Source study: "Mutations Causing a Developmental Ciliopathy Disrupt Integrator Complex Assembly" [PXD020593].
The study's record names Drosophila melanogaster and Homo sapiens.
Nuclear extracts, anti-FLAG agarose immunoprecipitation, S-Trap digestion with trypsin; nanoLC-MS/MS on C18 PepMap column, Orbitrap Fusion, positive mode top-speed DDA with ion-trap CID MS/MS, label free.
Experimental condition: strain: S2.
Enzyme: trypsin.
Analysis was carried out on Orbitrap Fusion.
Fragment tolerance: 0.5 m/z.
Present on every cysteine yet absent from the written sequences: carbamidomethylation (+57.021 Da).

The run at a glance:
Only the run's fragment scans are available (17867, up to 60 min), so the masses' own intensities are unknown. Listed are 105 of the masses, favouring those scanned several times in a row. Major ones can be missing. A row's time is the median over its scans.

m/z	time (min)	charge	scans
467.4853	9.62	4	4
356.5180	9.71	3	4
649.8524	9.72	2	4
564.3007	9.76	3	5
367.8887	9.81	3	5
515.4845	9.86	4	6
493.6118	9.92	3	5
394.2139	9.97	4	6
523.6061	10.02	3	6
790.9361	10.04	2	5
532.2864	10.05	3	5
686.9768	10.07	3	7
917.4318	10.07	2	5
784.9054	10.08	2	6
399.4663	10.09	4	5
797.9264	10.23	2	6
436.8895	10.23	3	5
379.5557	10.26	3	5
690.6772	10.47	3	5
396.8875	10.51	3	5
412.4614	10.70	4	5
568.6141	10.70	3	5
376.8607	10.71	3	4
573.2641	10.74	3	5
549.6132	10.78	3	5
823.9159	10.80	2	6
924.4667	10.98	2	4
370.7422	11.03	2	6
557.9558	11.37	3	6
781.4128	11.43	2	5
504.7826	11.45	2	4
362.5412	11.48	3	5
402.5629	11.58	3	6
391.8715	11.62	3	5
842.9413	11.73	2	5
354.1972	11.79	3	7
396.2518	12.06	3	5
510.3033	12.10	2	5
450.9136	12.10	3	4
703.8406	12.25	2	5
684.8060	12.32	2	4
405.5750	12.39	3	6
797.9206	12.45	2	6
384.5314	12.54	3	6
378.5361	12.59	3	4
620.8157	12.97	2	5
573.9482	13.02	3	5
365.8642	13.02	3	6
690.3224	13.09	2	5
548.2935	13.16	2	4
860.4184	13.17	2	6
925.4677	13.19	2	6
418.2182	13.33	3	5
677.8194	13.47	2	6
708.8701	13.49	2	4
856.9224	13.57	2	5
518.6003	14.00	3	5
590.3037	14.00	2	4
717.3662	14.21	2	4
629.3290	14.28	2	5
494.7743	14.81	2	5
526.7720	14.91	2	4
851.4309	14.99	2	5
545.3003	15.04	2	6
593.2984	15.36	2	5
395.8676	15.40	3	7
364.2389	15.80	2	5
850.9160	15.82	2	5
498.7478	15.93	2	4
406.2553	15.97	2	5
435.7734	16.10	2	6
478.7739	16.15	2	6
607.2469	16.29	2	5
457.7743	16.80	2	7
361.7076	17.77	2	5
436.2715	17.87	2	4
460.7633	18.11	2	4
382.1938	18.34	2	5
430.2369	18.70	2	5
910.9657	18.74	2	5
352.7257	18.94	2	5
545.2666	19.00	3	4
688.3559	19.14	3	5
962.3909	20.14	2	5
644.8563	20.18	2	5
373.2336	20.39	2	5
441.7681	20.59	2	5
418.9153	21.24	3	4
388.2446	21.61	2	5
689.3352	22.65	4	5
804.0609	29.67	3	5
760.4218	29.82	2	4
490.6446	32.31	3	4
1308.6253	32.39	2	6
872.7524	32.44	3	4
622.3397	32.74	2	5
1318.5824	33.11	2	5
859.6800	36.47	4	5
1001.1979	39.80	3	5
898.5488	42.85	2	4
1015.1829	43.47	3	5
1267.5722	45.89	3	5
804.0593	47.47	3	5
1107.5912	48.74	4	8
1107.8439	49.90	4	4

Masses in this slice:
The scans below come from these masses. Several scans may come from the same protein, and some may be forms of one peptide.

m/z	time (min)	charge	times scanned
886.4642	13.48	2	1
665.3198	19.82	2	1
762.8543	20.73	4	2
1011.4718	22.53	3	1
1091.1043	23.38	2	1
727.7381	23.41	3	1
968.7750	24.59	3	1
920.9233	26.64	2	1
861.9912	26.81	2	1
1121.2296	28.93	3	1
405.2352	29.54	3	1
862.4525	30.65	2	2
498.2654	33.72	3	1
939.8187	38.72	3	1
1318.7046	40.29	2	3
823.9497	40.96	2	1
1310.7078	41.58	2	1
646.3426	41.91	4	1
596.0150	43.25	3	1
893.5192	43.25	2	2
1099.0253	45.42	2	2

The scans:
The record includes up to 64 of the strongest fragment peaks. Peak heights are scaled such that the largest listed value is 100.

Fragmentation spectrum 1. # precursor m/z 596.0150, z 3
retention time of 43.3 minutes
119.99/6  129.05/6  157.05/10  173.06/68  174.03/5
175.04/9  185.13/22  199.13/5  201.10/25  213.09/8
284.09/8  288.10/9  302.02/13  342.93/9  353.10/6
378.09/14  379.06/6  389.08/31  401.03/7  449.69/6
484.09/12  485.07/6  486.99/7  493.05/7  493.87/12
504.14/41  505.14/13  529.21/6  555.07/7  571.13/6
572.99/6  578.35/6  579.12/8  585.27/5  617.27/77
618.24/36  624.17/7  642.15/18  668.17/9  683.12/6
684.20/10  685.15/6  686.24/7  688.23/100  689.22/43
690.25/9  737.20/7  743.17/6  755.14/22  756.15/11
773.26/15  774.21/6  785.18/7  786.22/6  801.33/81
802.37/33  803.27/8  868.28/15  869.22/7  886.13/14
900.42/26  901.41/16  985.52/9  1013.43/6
Interpretation: TVTEALSALVIALDTLR 0.99
Source protein: LD24482p (Dref, Q86NK7)
Assigned peaks: [(157.05, "y_1-H2O"), (173.06, "a_2"), (175.04, "y_1"), (201.10, "b_2"), (284.09, "b_3-H2O"), (288.10, "y_2"), (302.02, "b_3"), (378.09, "b_8-H2O++"), (389.08, "y_3"), (484.09, "b_5-H2O"), (493.05, "b_10++"), (504.14, "y_4"), (505.14, "y_4 isotope"), (585.27, "b_12++"), (617.27, "y_5"), (618.24, "y_5 isotope"), (684.20, "b_7-H2O"), (688.23, "y_6"), (689.22, "y_6 isotope"), (773.26, "b_8"), (774.21, "b_8 isotope"), (801.33, "y_7"), (802.37, "y_7 isotope"), (900.42, "y_8"), (901.41, "y_8 isotope"), (985.52, "b_10"), (1013.43, "y_9")]

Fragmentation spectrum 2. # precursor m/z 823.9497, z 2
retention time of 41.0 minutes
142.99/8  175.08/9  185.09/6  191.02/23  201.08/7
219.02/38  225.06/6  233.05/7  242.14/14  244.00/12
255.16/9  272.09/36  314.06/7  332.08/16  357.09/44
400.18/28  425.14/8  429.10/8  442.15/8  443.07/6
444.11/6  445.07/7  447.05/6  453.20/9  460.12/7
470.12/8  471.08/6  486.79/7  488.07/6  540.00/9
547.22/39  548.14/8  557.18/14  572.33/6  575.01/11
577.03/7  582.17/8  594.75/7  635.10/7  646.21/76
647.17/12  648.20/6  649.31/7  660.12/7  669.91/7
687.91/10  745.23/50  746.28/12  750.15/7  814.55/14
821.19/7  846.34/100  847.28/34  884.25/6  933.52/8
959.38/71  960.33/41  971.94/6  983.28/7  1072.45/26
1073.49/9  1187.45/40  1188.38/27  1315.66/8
Interpretation: SMIQDLLTVVFQPR 0.99
Source protein: Uncharacterized protein, isoform A (Dmel\CG7692, Q9VVF8)
Assigned peaks: [(175.08, "y_1"), (191.02, "a_2"), (201.08, "b_2-H2O"), (219.02, "b_2"), (272.09, "y_2"), (314.06, "b_3-H2O"), (332.08, "b_3"), (400.18, "y_3"), (442.15, "b_4-H2O"), (460.12, "b_4"), (547.22, "y_4"), (548.14, "y_4 isotope"), (557.18, "b_5-H2O"), (575.01, "b_5"), (646.21, "y_5"), (647.17, "y_5 isotope"), (660.12, "a_6"), (687.91, "b_6"), (745.23, "y_6"), (746.28, "y_6 isotope"), (846.34, "y_7"), (847.28, "y_7 isotope"), (884.25, "b_8-H2O"), (959.38, "y_8"), (960.33, "y_8 isotope"), (983.28, "b_9-H2O"), (1072.45, "y_9"), (1073.49, "y_9 isotope"), (1187.45, "y_10"), (1188.38, "y_10 isotope"), (1315.66, "y_11")]

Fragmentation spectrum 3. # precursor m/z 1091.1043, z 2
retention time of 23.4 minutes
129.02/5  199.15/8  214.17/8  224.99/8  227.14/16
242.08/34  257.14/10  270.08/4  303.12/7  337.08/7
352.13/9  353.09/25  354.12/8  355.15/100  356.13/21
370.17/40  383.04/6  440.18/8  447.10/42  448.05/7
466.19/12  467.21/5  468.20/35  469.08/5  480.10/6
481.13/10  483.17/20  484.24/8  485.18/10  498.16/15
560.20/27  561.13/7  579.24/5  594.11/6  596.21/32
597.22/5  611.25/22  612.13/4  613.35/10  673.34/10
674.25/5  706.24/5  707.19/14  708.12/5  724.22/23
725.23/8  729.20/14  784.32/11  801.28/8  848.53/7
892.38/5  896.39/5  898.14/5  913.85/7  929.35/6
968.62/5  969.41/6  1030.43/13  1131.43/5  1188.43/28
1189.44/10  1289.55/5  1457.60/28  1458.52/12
Interpretation: IIQLQQPATGTTQQIIGSGAR 0.99
Source protein: Sin3A-associated protein 130, isoform A (Sap130, Q9XZ09)
Assigned peaks: [(199.15, "a_2"), (227.14, "b_2"), (303.12, "y_3"), (337.08, "b_3-H2O"), (355.15, "b_3"), (356.13, "b_3 isotope"), (440.18, "a_4"), (447.10, "y_5"), (448.05, "y_5 isotope"), (468.20, "b_4"), (469.08, "b_4 isotope"), (560.20, "y_6"), (561.13, "y_6 isotope"), (579.24, "b_5-NH3"), (596.21, "b_5"), (597.22, "b_5 isotope"), (673.34, "y_7"), (674.25, "y_7 isotope"), (706.24, "b_6-H2O"), (707.19, "b_6-NH3"), (708.12, "b_6-NH3 isotope"), (724.22, "b_6"), (725.23, "b_6 isotope"), (729.20, "y_15++"), (784.32, "y_8-NH3 or y_16-H2O++"), (801.28, "y_8"), (892.38, "b_8"), (913.85, "y_18++"), (929.35, "y_9"), (1030.43, "y_10"), (1131.43, "y_11"), (1188.43, "y_12"), (1189.44, "y_12 isotope"), (1289.55, "y_13"), (1457.60, "y_15"), (1458.52, "y_15 isotope")]

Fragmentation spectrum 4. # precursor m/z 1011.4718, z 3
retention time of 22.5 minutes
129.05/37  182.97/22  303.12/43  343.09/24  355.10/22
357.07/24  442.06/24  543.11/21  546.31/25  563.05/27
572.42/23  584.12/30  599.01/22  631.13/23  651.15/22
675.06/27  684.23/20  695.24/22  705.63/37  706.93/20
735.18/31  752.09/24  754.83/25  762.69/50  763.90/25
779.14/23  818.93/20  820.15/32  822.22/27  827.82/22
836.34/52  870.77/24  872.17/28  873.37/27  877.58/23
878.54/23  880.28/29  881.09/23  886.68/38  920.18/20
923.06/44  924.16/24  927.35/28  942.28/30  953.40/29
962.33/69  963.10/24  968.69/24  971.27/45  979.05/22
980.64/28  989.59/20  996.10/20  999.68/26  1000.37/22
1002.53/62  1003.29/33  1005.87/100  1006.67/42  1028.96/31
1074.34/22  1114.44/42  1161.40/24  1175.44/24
Interpretation: KVDQLTQEMSIHNFTVSAMHGDMEQR 0.99
Source protein: Eukaryotic initiation factor 4A (eIF4A, Q02748)
Assigned peaks: [(303.12, "y_2"), (343.09, "b_3"), (563.05, "y_4"), (584.12, "b_5"), (705.63, "b_12++"), (735.18, "y_6"), (754.83, "y_13++"), (762.69, "b_13++"), (836.34, "b_14++"), (872.17, "y_7"), (880.28, "y_15++"), (886.68, "b_15++"), (927.35, "b_16-H2O++"), (942.28, "b_8"), (953.40, "b_25+++"), (980.64, "y_17++"), (1074.34, "y_9"), (1161.40, "y_10")]

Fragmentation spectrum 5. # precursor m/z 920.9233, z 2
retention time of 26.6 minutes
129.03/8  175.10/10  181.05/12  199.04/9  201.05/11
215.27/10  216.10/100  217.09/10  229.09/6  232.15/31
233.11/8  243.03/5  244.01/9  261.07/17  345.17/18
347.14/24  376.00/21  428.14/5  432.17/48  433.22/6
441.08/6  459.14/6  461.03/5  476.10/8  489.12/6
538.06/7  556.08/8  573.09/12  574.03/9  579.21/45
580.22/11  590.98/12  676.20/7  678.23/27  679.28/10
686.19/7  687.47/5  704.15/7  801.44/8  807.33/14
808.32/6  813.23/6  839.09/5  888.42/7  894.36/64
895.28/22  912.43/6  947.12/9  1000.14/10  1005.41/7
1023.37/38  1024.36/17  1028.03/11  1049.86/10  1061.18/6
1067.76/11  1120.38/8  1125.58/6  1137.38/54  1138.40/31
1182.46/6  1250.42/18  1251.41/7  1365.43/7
Interpretation: SQMEDLNESEVFSLGR 0.99
Source protein: Sin3A-associated protein 130, isoform A (Sap130, Q9XZ09)
Assigned peaks: [(175.10, "y_1"), (199.04, "b_2-NH3"), (216.10, "b_2"), (232.15, "y_2"), (345.17, "y_3"), (347.14, "b_3"), (432.17, "y_4"), (433.22, "y_4 isotope"), (459.14, "b_4-NH3"), (476.10, "b_4"), (573.09, "b_5-H2O"), (579.21, "y_5"), (580.22, "y_5 isotope"), (590.98, "b_5"), (676.20, "a_6"), (678.23, "y_6"), (679.28, "y_6 isotope"), (686.19, "b_6-H2O"), (704.15, "b_6"), (801.44, "b_7-NH3"), (807.33, "y_7"), (808.32, "y_7 isotope"), (813.23, "y_14++"), (894.36, "y_8"), (895.28, "y_8 isotope"), (947.12, "b_8"), (1005.41, "y_9-H2O"), (1023.37, "y_9"), (1024.36, "y_9 isotope"), (1120.38, "y_10-NH3"), (1137.38, "y_10"), (1138.40, "y_10 isotope"), (1250.42, "y_11"), (1251.41, "y_11 isotope"), (1365.43, "y_12")]

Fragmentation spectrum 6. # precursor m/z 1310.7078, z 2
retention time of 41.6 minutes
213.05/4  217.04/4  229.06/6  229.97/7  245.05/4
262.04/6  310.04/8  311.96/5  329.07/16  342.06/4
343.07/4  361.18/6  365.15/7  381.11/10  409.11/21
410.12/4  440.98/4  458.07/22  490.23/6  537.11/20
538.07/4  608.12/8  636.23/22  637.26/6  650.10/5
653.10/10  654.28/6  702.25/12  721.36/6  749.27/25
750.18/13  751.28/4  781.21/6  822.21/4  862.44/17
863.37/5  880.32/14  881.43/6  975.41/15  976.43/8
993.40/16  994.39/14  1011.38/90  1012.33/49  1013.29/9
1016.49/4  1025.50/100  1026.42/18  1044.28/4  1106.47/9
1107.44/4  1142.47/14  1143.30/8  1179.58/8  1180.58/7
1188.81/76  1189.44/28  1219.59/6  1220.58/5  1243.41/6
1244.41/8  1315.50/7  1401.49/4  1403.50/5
Interpretation: MLPPDVQVILLSATMPPDVLEVSR 0.99
Source protein: Eukaryotic initiation factor 4A (eIF4A, Q02748)
Assigned peaks: [(217.04, "a_2"), (262.04, "y_2"), (342.06, "b_3"), (343.07, "y_3-H2O"), (361.18, "y_3"), (490.23, "y_4"), (537.11, "b_5-NH3"), (538.07, "b_5-NH3 isotope"), (653.10, "b_6"), (702.25, "y_6"), (781.21, "b_7"), (880.32, "b_8"), (881.43, "b_8 isotope"), (975.41, "b_9-H2O"), (993.40, "b_9"), (1011.38, "y_9"), (1012.33, "y_9 isotope"), (1106.47, "b_10"), (1107.44, "b_10 isotope"), (1142.47, "y_10"), (1143.30, "y_10 isotope"), (1179.58, "y_22-H2O++"), (1188.81, "y_22++"), (1219.59, "b_11"), (1220.58, "b_11 isotope"), (1243.41, "y_11"), (1401.49, "y_13")]

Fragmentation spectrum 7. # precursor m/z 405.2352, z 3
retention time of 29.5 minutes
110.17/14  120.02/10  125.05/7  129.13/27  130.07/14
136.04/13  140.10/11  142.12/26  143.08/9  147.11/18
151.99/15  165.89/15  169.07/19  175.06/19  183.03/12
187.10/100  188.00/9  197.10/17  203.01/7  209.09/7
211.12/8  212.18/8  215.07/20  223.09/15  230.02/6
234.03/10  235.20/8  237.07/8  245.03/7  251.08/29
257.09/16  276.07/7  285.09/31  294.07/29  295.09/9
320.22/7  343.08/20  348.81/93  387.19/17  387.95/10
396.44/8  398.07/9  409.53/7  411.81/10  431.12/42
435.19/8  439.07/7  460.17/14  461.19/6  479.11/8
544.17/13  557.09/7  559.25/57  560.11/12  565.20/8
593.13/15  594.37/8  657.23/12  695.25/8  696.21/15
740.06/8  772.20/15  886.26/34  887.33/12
Interpretation: LTLNDLLHFK 0.98
Source protein: Regulatory protein zeste (z, P09956)
Assigned peaks: [(120.02, "imm F"), (147.11, "y_1"), (187.10, "a_2"), (197.10, "b_2-H2O"), (215.07, "b_2"), (276.07, "y_2-H2O"), (294.07, "y_2"), (320.22, "y_5-H2O++"), (431.12, "y_3"), (544.17, "y_4"), (557.09, "b_5"), (657.23, "y_5"), (772.20, "y_6"), (886.26, "y_7"), (887.33, "y_7 isotope")]

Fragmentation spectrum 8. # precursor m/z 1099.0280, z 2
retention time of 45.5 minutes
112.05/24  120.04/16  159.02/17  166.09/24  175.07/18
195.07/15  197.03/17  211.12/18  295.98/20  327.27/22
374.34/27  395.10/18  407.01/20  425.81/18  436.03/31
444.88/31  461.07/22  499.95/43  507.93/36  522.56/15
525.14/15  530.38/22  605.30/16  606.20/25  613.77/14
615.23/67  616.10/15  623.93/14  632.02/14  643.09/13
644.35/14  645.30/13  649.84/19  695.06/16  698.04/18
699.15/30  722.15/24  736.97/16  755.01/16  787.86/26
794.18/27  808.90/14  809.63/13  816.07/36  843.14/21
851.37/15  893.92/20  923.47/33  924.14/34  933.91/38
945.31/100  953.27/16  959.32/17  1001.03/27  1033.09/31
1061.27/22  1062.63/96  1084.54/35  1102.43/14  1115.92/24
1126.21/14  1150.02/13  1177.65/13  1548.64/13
Interpretation: no confident match

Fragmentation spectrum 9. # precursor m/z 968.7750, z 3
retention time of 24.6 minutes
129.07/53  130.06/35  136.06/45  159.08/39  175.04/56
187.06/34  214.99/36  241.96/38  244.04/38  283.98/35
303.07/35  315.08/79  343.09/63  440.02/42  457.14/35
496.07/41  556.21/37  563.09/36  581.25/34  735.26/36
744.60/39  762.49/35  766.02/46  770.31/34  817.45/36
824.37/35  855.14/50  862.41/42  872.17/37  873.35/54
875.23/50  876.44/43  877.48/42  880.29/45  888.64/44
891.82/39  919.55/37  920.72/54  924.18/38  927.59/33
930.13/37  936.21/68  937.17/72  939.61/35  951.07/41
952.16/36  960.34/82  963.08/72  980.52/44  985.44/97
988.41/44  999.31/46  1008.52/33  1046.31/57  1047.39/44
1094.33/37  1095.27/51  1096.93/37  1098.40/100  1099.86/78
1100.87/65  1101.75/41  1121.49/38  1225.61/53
Against scan 4, this peptide measures about 128.09 Da lighter. The peaks in common include that scan's y_2, y_4, y_6, y_15++ and y_17++. Moved by the same mass: scan 4's b_3 to 214.99 (b_2 here).
Interpretation: VDQLTQEMSIHNFTVSAMHGDMEQR 0.99
Source protein: Eukaryotic initiation factor 4A (eIF4A, Q02748)
Assigned peaks: [(175.04, "y_1"), (187.06, "a_2"), (214.99, "b_2"), (303.07, "y_2"), (315.08, "a_3"), (343.09, "b_3"), (563.09, "y_4"), (735.26, "y_6"), (880.29, "y_15++"), (937.17, "y_16++"), (963.08, "parent-H2O+++"), (980.52, "y_17++"), (1046.31, "y_18++")]

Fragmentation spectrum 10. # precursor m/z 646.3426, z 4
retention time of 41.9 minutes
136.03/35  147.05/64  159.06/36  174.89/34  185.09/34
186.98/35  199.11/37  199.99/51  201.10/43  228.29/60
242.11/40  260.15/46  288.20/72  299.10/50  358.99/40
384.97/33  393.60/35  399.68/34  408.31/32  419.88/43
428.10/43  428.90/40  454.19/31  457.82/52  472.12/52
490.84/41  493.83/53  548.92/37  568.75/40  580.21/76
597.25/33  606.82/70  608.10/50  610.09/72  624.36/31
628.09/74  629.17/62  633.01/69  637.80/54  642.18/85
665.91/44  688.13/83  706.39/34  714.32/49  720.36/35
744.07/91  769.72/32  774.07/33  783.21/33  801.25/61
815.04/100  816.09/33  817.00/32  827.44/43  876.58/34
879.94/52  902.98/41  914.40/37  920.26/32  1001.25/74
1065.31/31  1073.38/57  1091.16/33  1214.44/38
Interpretation: HEEGGYAAVANIANLAEALTDIVIK 0.99
Source protein: LD24482p (Dref, Q86NK7)
Assigned peaks: [(136.03, "imm Y"), (147.05, "y_1"), (260.15, "y_2"), (358.99, "y_3"), (472.12, "y_4"), (606.82, "b_12++"), (688.13, "y_6"), (744.07, "b_7"), (801.25, "y_7"), (815.04, "b_8"), (816.09, "b_8 isotope"), (920.26, "y_18++"), (1001.25, "y_9"), (1065.31, "y_21++")]

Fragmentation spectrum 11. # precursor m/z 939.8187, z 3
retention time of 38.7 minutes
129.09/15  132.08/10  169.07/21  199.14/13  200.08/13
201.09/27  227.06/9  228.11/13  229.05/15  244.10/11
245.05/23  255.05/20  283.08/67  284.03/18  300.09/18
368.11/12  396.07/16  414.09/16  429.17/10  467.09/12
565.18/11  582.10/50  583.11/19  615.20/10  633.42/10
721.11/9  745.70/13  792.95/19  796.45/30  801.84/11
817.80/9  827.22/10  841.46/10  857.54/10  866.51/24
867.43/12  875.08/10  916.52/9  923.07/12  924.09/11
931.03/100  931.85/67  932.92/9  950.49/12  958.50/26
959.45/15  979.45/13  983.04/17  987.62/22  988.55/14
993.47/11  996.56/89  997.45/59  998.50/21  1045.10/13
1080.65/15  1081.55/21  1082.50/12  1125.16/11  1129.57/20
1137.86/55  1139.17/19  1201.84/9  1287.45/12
Interpretation: ILKDIEQFYHTTIEEMPANIADLI 0.99
Source protein: Eukaryotic initiation factor 4A (eIF4A, Q02748)
Assigned peaks: [(132.08, "y_1"), (199.14, "a_2"), (227.06, "b_2 or y_2-H2O"), (245.05, "y_2"), (565.18, "b_5-H2O"), (745.70, "b_12++"), (792.95, "b_13-H2O++"), (796.45, "b_20+++"), (801.84, "b_13++"), (857.54, "b_14-H2O++"), (866.51, "b_14++"), (931.03, "b_15++"), (987.62, "b_8 or b_16-H2O++"), (996.56, "b_16++"), (1045.10, "b_17++"), (1080.65, "b_18++"), (1137.86, "b_19++")]

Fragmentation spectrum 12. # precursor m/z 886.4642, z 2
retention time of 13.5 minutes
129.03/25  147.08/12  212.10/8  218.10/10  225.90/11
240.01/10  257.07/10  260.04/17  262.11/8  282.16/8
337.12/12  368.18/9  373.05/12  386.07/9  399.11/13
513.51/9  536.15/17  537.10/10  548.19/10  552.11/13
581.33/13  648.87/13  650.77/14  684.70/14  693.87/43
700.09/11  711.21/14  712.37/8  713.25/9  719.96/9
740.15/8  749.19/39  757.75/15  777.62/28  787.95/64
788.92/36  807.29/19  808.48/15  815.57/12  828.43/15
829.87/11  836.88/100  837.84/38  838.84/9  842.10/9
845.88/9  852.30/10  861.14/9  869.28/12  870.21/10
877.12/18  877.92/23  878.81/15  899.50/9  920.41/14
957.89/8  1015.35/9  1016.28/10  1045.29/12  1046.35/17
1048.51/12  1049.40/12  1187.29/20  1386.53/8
Interpretation: EQQPQIQISAIHHSR 0.99
Source protein: CDK2-associated protein 1, isoform B (CDK2AP1, M9PEA2)
Assigned peaks: [(240.01, "b_2-H2O"), (262.11, "y_2"), (386.07, "b_3"), (399.11, "y_3"), (536.15, "y_4"), (581.33, "y_10++"), (693.87, "y_12++"), (807.29, "y_7"), (852.30, "b_7"), (920.41, "y_8"), (1048.51, "y_9"), (1386.53, "y_12")]

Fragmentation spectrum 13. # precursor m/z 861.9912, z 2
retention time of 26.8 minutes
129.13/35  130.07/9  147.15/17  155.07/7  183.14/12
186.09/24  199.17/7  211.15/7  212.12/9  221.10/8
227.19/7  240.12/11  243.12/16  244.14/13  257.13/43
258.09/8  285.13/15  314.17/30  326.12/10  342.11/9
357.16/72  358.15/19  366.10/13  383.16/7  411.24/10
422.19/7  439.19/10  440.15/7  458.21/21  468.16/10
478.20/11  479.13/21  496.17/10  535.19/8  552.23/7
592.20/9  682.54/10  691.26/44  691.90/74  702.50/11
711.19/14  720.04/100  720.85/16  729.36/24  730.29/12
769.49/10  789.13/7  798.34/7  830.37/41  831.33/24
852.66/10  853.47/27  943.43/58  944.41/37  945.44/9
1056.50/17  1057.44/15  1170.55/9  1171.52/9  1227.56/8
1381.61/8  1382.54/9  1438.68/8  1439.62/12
Interpretation: GAGVGPGGNILTGTLTPIK 0.99
Source protein: Sin3A-associated protein 130, isoform A (Sap130, Q9XZ09)
Assigned peaks: [(129.13, "b_2"), (147.15, "y_1"), (186.09, "b_3"), (243.12, "y_2-NH3"), (257.13, "a_4"), (285.13, "b_4"), (314.17, "a_5"), (342.11, "b_5"), (357.16, "y_3"), (358.15, "y_3 isotope"), (411.24, "a_6"), (422.19, "b_6-NH3"), (439.19, "b_6"), (458.21, "y_4"), (468.16, "a_7"), (478.20, "b_7-H2O"), (496.17, "b_7"), (535.19, "b_8-H2O"), (682.54, "y_14-H2O++"), (691.90, "y_14++"), (720.04, "y_15++"), (729.36, "y_7"), (730.29, "y_7 isotope"), (769.49, "y_16++"), (798.34, "y_17++"), (830.37, "y_8"), (831.33, "y_8 isotope"), (943.43, "y_9"), (944.41, "y_9 isotope"), (1056.50, "y_10"), (1057.44, "y_10 isotope"), (1170.55, "y_11"), (1227.56, "y_12"), (1381.61, "y_14"), (1382.54, "y_14 isotope"), (1438.68, "y_15")]

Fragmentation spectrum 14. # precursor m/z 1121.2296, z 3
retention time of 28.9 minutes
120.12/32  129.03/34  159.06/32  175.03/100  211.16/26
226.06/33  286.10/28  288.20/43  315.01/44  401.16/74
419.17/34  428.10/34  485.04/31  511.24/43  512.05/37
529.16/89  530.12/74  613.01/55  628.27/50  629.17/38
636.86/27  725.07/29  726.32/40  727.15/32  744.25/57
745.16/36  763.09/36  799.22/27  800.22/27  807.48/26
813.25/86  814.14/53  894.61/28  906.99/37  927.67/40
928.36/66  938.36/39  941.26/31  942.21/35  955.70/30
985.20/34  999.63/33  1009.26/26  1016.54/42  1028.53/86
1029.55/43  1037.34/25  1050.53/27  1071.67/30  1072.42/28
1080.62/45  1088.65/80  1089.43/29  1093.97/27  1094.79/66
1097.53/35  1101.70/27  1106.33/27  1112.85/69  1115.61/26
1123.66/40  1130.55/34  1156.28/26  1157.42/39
Interpretation: SGVALTSQPSSAVISSSNSGAWMQSQGQVQLIR 0.90
Source protein: Sin3A-associated protein 130, isoform A (Sap130, Q9XZ09)
Assigned peaks: [(159.06, "imm W"), (175.03, "y_1"), (288.20, "y_2"), (315.01, "b_4"), (401.16, "y_3"), (428.10, "b_5"), (511.24, "y_4-H2O"), (529.16, "b_6 or y_4"), (628.27, "y_5"), (744.25, "b_8"), (813.25, "y_7"), (814.14, "y_7 isotope"), (928.36, "b_10"), (1028.53, "y_9"), (1029.55, "y_9 isotope")]

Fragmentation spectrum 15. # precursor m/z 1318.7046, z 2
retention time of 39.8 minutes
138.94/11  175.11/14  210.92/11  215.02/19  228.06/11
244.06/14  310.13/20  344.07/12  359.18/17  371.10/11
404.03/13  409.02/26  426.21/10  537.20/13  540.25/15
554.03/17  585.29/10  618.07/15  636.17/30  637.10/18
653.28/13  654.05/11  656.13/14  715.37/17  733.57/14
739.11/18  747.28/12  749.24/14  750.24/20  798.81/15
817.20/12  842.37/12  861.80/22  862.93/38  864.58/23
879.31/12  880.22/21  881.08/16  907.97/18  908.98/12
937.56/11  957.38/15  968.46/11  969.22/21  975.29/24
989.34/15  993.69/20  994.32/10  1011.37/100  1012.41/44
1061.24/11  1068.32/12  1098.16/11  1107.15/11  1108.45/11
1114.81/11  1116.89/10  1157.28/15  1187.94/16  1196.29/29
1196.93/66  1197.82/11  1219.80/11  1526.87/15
Against scan 6, the neutral mass is about 15.99 Da heavier. Recurring here: that scan's b_6, b_8 and y_9. Shifted by that mass, divided by the ion's charge: that scan's y_22++ to 1196.93.
Interpretation: MLPPDVQVILLSATM[Oxidation]PPDVLEVSR 0.90
Source protein: Eukaryotic initiation factor 4A (eIF4A, Q02748)
Assigned peaks: [(175.11, "y_1"), (244.06, "y_2-H2O"), (344.07, "y_3-NH3"), (554.03, "b_5"), (653.28, "b_6"), (817.20, "y_7"), (880.22, "b_8"), (975.29, "b_9-H2O"), (994.32, "y_9-NH3"), (1011.37, "y_9"), (1012.41, "y_9 isotope"), (1196.93, "y_22++")]

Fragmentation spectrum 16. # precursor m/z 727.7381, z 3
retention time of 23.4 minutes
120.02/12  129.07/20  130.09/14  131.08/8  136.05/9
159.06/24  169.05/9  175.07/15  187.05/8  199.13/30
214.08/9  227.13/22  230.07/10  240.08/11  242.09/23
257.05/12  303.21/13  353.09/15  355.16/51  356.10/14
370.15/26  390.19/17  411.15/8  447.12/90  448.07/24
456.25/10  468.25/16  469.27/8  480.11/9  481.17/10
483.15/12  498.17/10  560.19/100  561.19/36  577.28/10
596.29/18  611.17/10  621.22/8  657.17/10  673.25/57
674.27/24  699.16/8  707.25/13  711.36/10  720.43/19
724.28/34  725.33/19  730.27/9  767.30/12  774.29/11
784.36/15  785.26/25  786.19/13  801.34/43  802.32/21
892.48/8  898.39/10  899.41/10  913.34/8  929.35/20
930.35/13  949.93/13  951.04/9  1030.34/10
The same neutral mass as scan 3, at another charge and at about the same time. Shared peaks include that scan's b_6, b_8, y_3, y_5, y_6, y_7, y_8 and y_9.
Interpretation: IIQLQQPATGTTQQIIGSGAR 0.99
Source protein: Sin3A-associated protein 130, isoform A (Sap130, Q9XZ09)
Assigned peaks: [(175.07, "y_1"), (199.13, "a_2"), (227.13, "b_2"), (303.21, "y_3"), (355.16, "b_3"), (356.10, "b_3 isotope"), (390.19, "y_4"), (447.12, "y_5"), (448.07, "y_5 isotope"), (468.25, "b_4"), (560.19, "y_6"), (561.19, "y_6 isotope"), (596.29, "b_5"), (673.25, "y_7"), (674.27, "y_7 isotope"), (724.28, "b_6"), (725.33, "b_6 isotope"), (784.36, "y_8-NH3 or y_16-H2O++"), (801.34, "y_8"), (802.32, "y_8 isotope"), (892.48, "b_8"), (929.35, "y_9"), (930.35, "y_9 isotope")]

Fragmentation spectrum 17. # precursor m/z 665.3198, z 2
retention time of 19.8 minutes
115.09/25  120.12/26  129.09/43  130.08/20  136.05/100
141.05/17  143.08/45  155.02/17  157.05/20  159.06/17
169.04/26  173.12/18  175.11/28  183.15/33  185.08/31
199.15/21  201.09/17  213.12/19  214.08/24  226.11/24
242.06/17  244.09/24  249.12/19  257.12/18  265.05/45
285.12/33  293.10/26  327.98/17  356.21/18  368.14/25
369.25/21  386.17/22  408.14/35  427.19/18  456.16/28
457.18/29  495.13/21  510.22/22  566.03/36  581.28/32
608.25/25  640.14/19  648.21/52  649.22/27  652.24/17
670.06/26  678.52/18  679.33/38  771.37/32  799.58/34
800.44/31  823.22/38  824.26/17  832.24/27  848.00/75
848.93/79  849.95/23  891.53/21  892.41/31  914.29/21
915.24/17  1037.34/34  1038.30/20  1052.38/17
Interpretation: YEDVSQLNFSK 0.99
Source protein: LD24482p (Dref, Q86NK7)
Assigned peaks: [(120.12, "imm F"), (129.09, "y_1-H2O"), (265.05, "a_2"), (293.10, "b_2"), (408.14, "b_3"), (495.13, "y_4"), (608.25, "y_5"), (823.22, "y_7"), (824.26, "y_7 isotope"), (1037.34, "y_9"), (1038.30, "y_9 isotope")]

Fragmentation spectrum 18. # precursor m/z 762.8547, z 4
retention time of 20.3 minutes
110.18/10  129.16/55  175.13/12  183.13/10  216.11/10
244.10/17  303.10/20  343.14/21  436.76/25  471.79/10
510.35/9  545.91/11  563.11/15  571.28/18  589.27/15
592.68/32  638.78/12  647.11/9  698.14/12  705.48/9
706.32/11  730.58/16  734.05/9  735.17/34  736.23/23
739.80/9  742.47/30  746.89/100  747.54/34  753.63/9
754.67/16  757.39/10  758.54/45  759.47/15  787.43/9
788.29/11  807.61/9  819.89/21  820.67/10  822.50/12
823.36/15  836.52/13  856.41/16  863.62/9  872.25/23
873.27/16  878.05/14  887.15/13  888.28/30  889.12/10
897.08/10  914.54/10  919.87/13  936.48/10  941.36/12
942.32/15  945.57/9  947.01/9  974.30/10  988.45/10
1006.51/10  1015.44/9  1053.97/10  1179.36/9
Compared with scan 4, this peptide measures about 16.00 Da heavier. Recurring here: that scan's b_3, b_8, b_14++, b_15++, y_2, y_4, y_6 and y_7. Moved by the same mass, divided by the ion's charge: scan 4's y_15++ to 888.28, y_17++ to 988.45.
Interpretation: KVDQLTQEMSIHNFTVSAM[Oxidation]HGDMEQR 0.99
Source protein: Eukaryotic initiation factor 4A (eIF4A, Q02748)
Assigned peaks: [(175.13, "y_1"), (303.10, "y_2"), (343.14, "b_3"), (436.76, "y_7++"), (471.79, "b_8++"), (563.11, "y_4"), (589.27, "y_10++"), (592.68, "y_15+++"), (638.78, "y_11++"), (735.17, "y_6"), (758.54, "parent-H2O++++"), (819.89, "y_14++"), (836.52, "b_14++"), (872.25, "y_7"), (873.27, "y_7 isotope"), (878.05, "b_15-H2O++"), (887.15, "b_15++"), (888.28, "y_15++"), (936.48, "b_16++"), (942.32, "b_8"), (974.30, "y_25+++"), (988.45, "y_17++"), (1006.51, "b_18-H2O++"), (1015.44, "b_18++"), (1053.97, "y_18++")]

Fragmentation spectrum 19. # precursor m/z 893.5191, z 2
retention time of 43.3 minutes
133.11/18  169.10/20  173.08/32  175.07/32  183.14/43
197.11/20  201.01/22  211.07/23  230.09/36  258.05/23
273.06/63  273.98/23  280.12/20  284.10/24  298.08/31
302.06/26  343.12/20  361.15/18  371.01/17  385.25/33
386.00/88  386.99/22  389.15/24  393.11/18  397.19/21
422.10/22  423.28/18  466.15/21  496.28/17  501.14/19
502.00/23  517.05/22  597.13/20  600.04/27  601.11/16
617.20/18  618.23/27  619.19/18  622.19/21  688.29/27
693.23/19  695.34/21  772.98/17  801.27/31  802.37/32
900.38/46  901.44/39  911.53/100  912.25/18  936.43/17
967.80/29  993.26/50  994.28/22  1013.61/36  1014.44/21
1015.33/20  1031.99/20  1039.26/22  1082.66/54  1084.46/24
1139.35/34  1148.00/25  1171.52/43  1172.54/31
Same neutral mass as scan 1, in a different charge state and at about the same time. Shared peaks include scan 1's b_3, y_1, y_3, y_5, y_6, y_7, y_8 and y_9.
Interpretation: TVTEALSALVIALDTLR 0.99
Source protein: LD24482p (Dref, Q86NK7)
Assigned peaks: [(173.08, "a_2"), (175.07, "y_1"), (183.14, "b_2-H2O"), (201.01, "b_2"), (284.10, "b_3-H2O"), (302.06, "b_3"), (389.15, "y_3"), (502.00, "b_5"), (597.13, "b_6-H2O"), (617.20, "y_5"), (688.29, "y_6"), (801.27, "y_7"), (900.38, "y_8"), (1013.61, "y_9"), (1014.44, "y_9 isotope"), (1084.46, "y_10"), (1171.52, "y_11"), (1172.54, "y_11 isotope")]

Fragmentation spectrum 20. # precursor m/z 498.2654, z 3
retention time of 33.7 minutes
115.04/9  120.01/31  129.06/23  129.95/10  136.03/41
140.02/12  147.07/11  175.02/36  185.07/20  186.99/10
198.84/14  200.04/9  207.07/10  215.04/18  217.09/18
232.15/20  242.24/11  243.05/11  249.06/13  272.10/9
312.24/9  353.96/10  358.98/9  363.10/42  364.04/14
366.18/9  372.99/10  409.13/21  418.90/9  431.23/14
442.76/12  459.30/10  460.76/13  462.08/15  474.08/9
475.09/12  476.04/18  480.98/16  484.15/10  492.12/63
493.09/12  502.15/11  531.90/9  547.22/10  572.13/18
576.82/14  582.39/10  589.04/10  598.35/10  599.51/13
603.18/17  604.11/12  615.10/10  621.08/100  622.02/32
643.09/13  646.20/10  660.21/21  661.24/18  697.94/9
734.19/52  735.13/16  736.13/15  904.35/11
Interpretation: YAQLLAVIEEMGR 0.99
Source protein: CDK2-associated protein 1, isoform B (CDK2AP1, M9PEA2)
Assigned peaks: [(136.03, "imm Y"), (175.02, "y_1"), (207.07, "a_2"), (215.04, "y_2-NH3"), (217.09, "b_2-H2O"), (232.15, "y_2"), (363.10, "y_3 or b_3"), (474.08, "y_4-H2O"), (475.09, "y_4-NH3"), (476.04, "b_4"), (492.12, "y_4"), (493.09, "y_4 isotope"), (603.18, "y_5-H2O"), (621.08, "y_5"), (622.02, "y_5 isotope"), (660.21, "b_6"), (734.19, "y_6"), (735.13, "y_6 isotope"), (904.35, "y_8")]

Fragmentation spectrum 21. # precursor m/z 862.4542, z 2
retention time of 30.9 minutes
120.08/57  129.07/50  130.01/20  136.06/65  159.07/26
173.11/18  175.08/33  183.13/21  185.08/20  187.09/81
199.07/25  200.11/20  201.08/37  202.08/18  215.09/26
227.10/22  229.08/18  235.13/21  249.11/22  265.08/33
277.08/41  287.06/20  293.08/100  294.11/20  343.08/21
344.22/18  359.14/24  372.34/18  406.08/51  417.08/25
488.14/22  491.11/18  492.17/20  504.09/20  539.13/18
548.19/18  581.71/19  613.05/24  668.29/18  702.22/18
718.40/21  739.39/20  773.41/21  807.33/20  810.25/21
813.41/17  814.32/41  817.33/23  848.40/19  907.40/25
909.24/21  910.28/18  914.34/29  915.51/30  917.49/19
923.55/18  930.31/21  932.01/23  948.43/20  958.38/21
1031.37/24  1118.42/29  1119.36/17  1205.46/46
Interpretation: YELLSSTIDVDEIVK 0.99
Source protein: Uncharacterized protein, isoform A (Dmel\CG7692, Q9VVF8)
Assigned peaks: [(129.07, "y_1-H2O"), (229.08, "y_2-NH3"), (265.08, "a_2"), (293.08, "b_2"), (359.14, "y_3"), (406.08, "b_3"), (488.14, "y_4"), (491.11, "a_4"), (702.22, "y_6"), (817.33, "y_7"), (907.40, "b_8"), (930.31, "y_8"), (1031.37, "y_9"), (1118.42, "y_10"), (1119.36, "y_10 isotope"), (1205.46, "y_11")]

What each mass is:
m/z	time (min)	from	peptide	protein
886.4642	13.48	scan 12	EQQPQIQISAIHHSR	CDK2AP1
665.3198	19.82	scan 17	YEDVSQLNFSK	Dref
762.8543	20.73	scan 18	KVDQLTQEMSIHNFTVSAM[Oxidation]HGDMEQR	eIF4A
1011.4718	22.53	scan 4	KVDQLTQEMSIHNFTVSAMHGDMEQR	eIF4A
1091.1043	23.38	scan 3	IIQLQQPATGTTQQIIGSGAR	Sap130
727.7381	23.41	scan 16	IIQLQQPATGTTQQIIGSGAR	Sap130
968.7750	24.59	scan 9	VDQLTQEMSIHNFTVSAMHGDMEQR	eIF4A
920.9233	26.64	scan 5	SQMEDLNESEVFSLGR	Sap130
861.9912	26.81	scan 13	GAGVGPGGNILTGTLTPIK	Sap130
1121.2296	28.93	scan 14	SGVALTSQPSSAVISSSNSGAWMQSQGQVQLIR	Sap130
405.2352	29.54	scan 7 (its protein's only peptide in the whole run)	LTLNDLLHFK	z (rests on one peptide)
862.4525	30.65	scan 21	YELLSSTIDVDEIVK	Uncharacterized protein, isoform A (Q9VVF8)
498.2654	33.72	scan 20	YAQLLAVIEEMGR	CDK2AP1
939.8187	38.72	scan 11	ILKDIEQFYHTTIEEMPANIADLI	eIF4A
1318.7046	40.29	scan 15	MLPPDVQVILLSATM[Oxidation]PPDVLEVSR	eIF4A
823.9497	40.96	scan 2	SMIQDLLTVVFQPR	Uncharacterized protein, isoform A (Q9VVF8)
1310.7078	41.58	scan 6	MLPPDVQVILLSATMPPDVLEVSR	eIF4A
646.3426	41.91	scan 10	HEEGGYAAVANIANLAEALTDIVIK	Dref
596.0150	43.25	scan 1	TVTEALSALVIALDTLR	Dref
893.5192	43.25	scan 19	TVTEALSALVIALDTLR	Dref
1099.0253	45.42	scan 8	unknown	-

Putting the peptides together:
- Scans 1, 10, 17 and 19: 3 peptides of LD24482p (Dref, Q86NK7). These scans cover residues 17-27, 211-235 and 464-480 of its 709 residues.
- Scans 2 and 21: 2 peptides of Uncharacterized protein, isoform A (Dmel\CG7692, Q9VVF8). These scans cover residues 562-576 and 602-615 of its 1324 residues.
- Scans 3, 5, 13, 14 and 16: 4 peptides of Sin3A-associated protein 130, isoform A (Sap130, Q9XZ09). These scans cover residues 207-239, 427-447, 552-570 and 1129-1144 of its 1219 residues.
- Scans 4, 6, 9, 11, 15 and 18: 4 peptides of Eukaryotic initiation factor 4A (eIF4A, Q02748). These scans cover residues 199-222, 281-306 and 380-403 of its 403 residues.
- Scans 12 and 20: 2 peptides of CDK2-associated protein 1, isoform B (CDK2AP1, M9PEA2). These scans cover residues 40-54 and 229-241 of its 295 residues.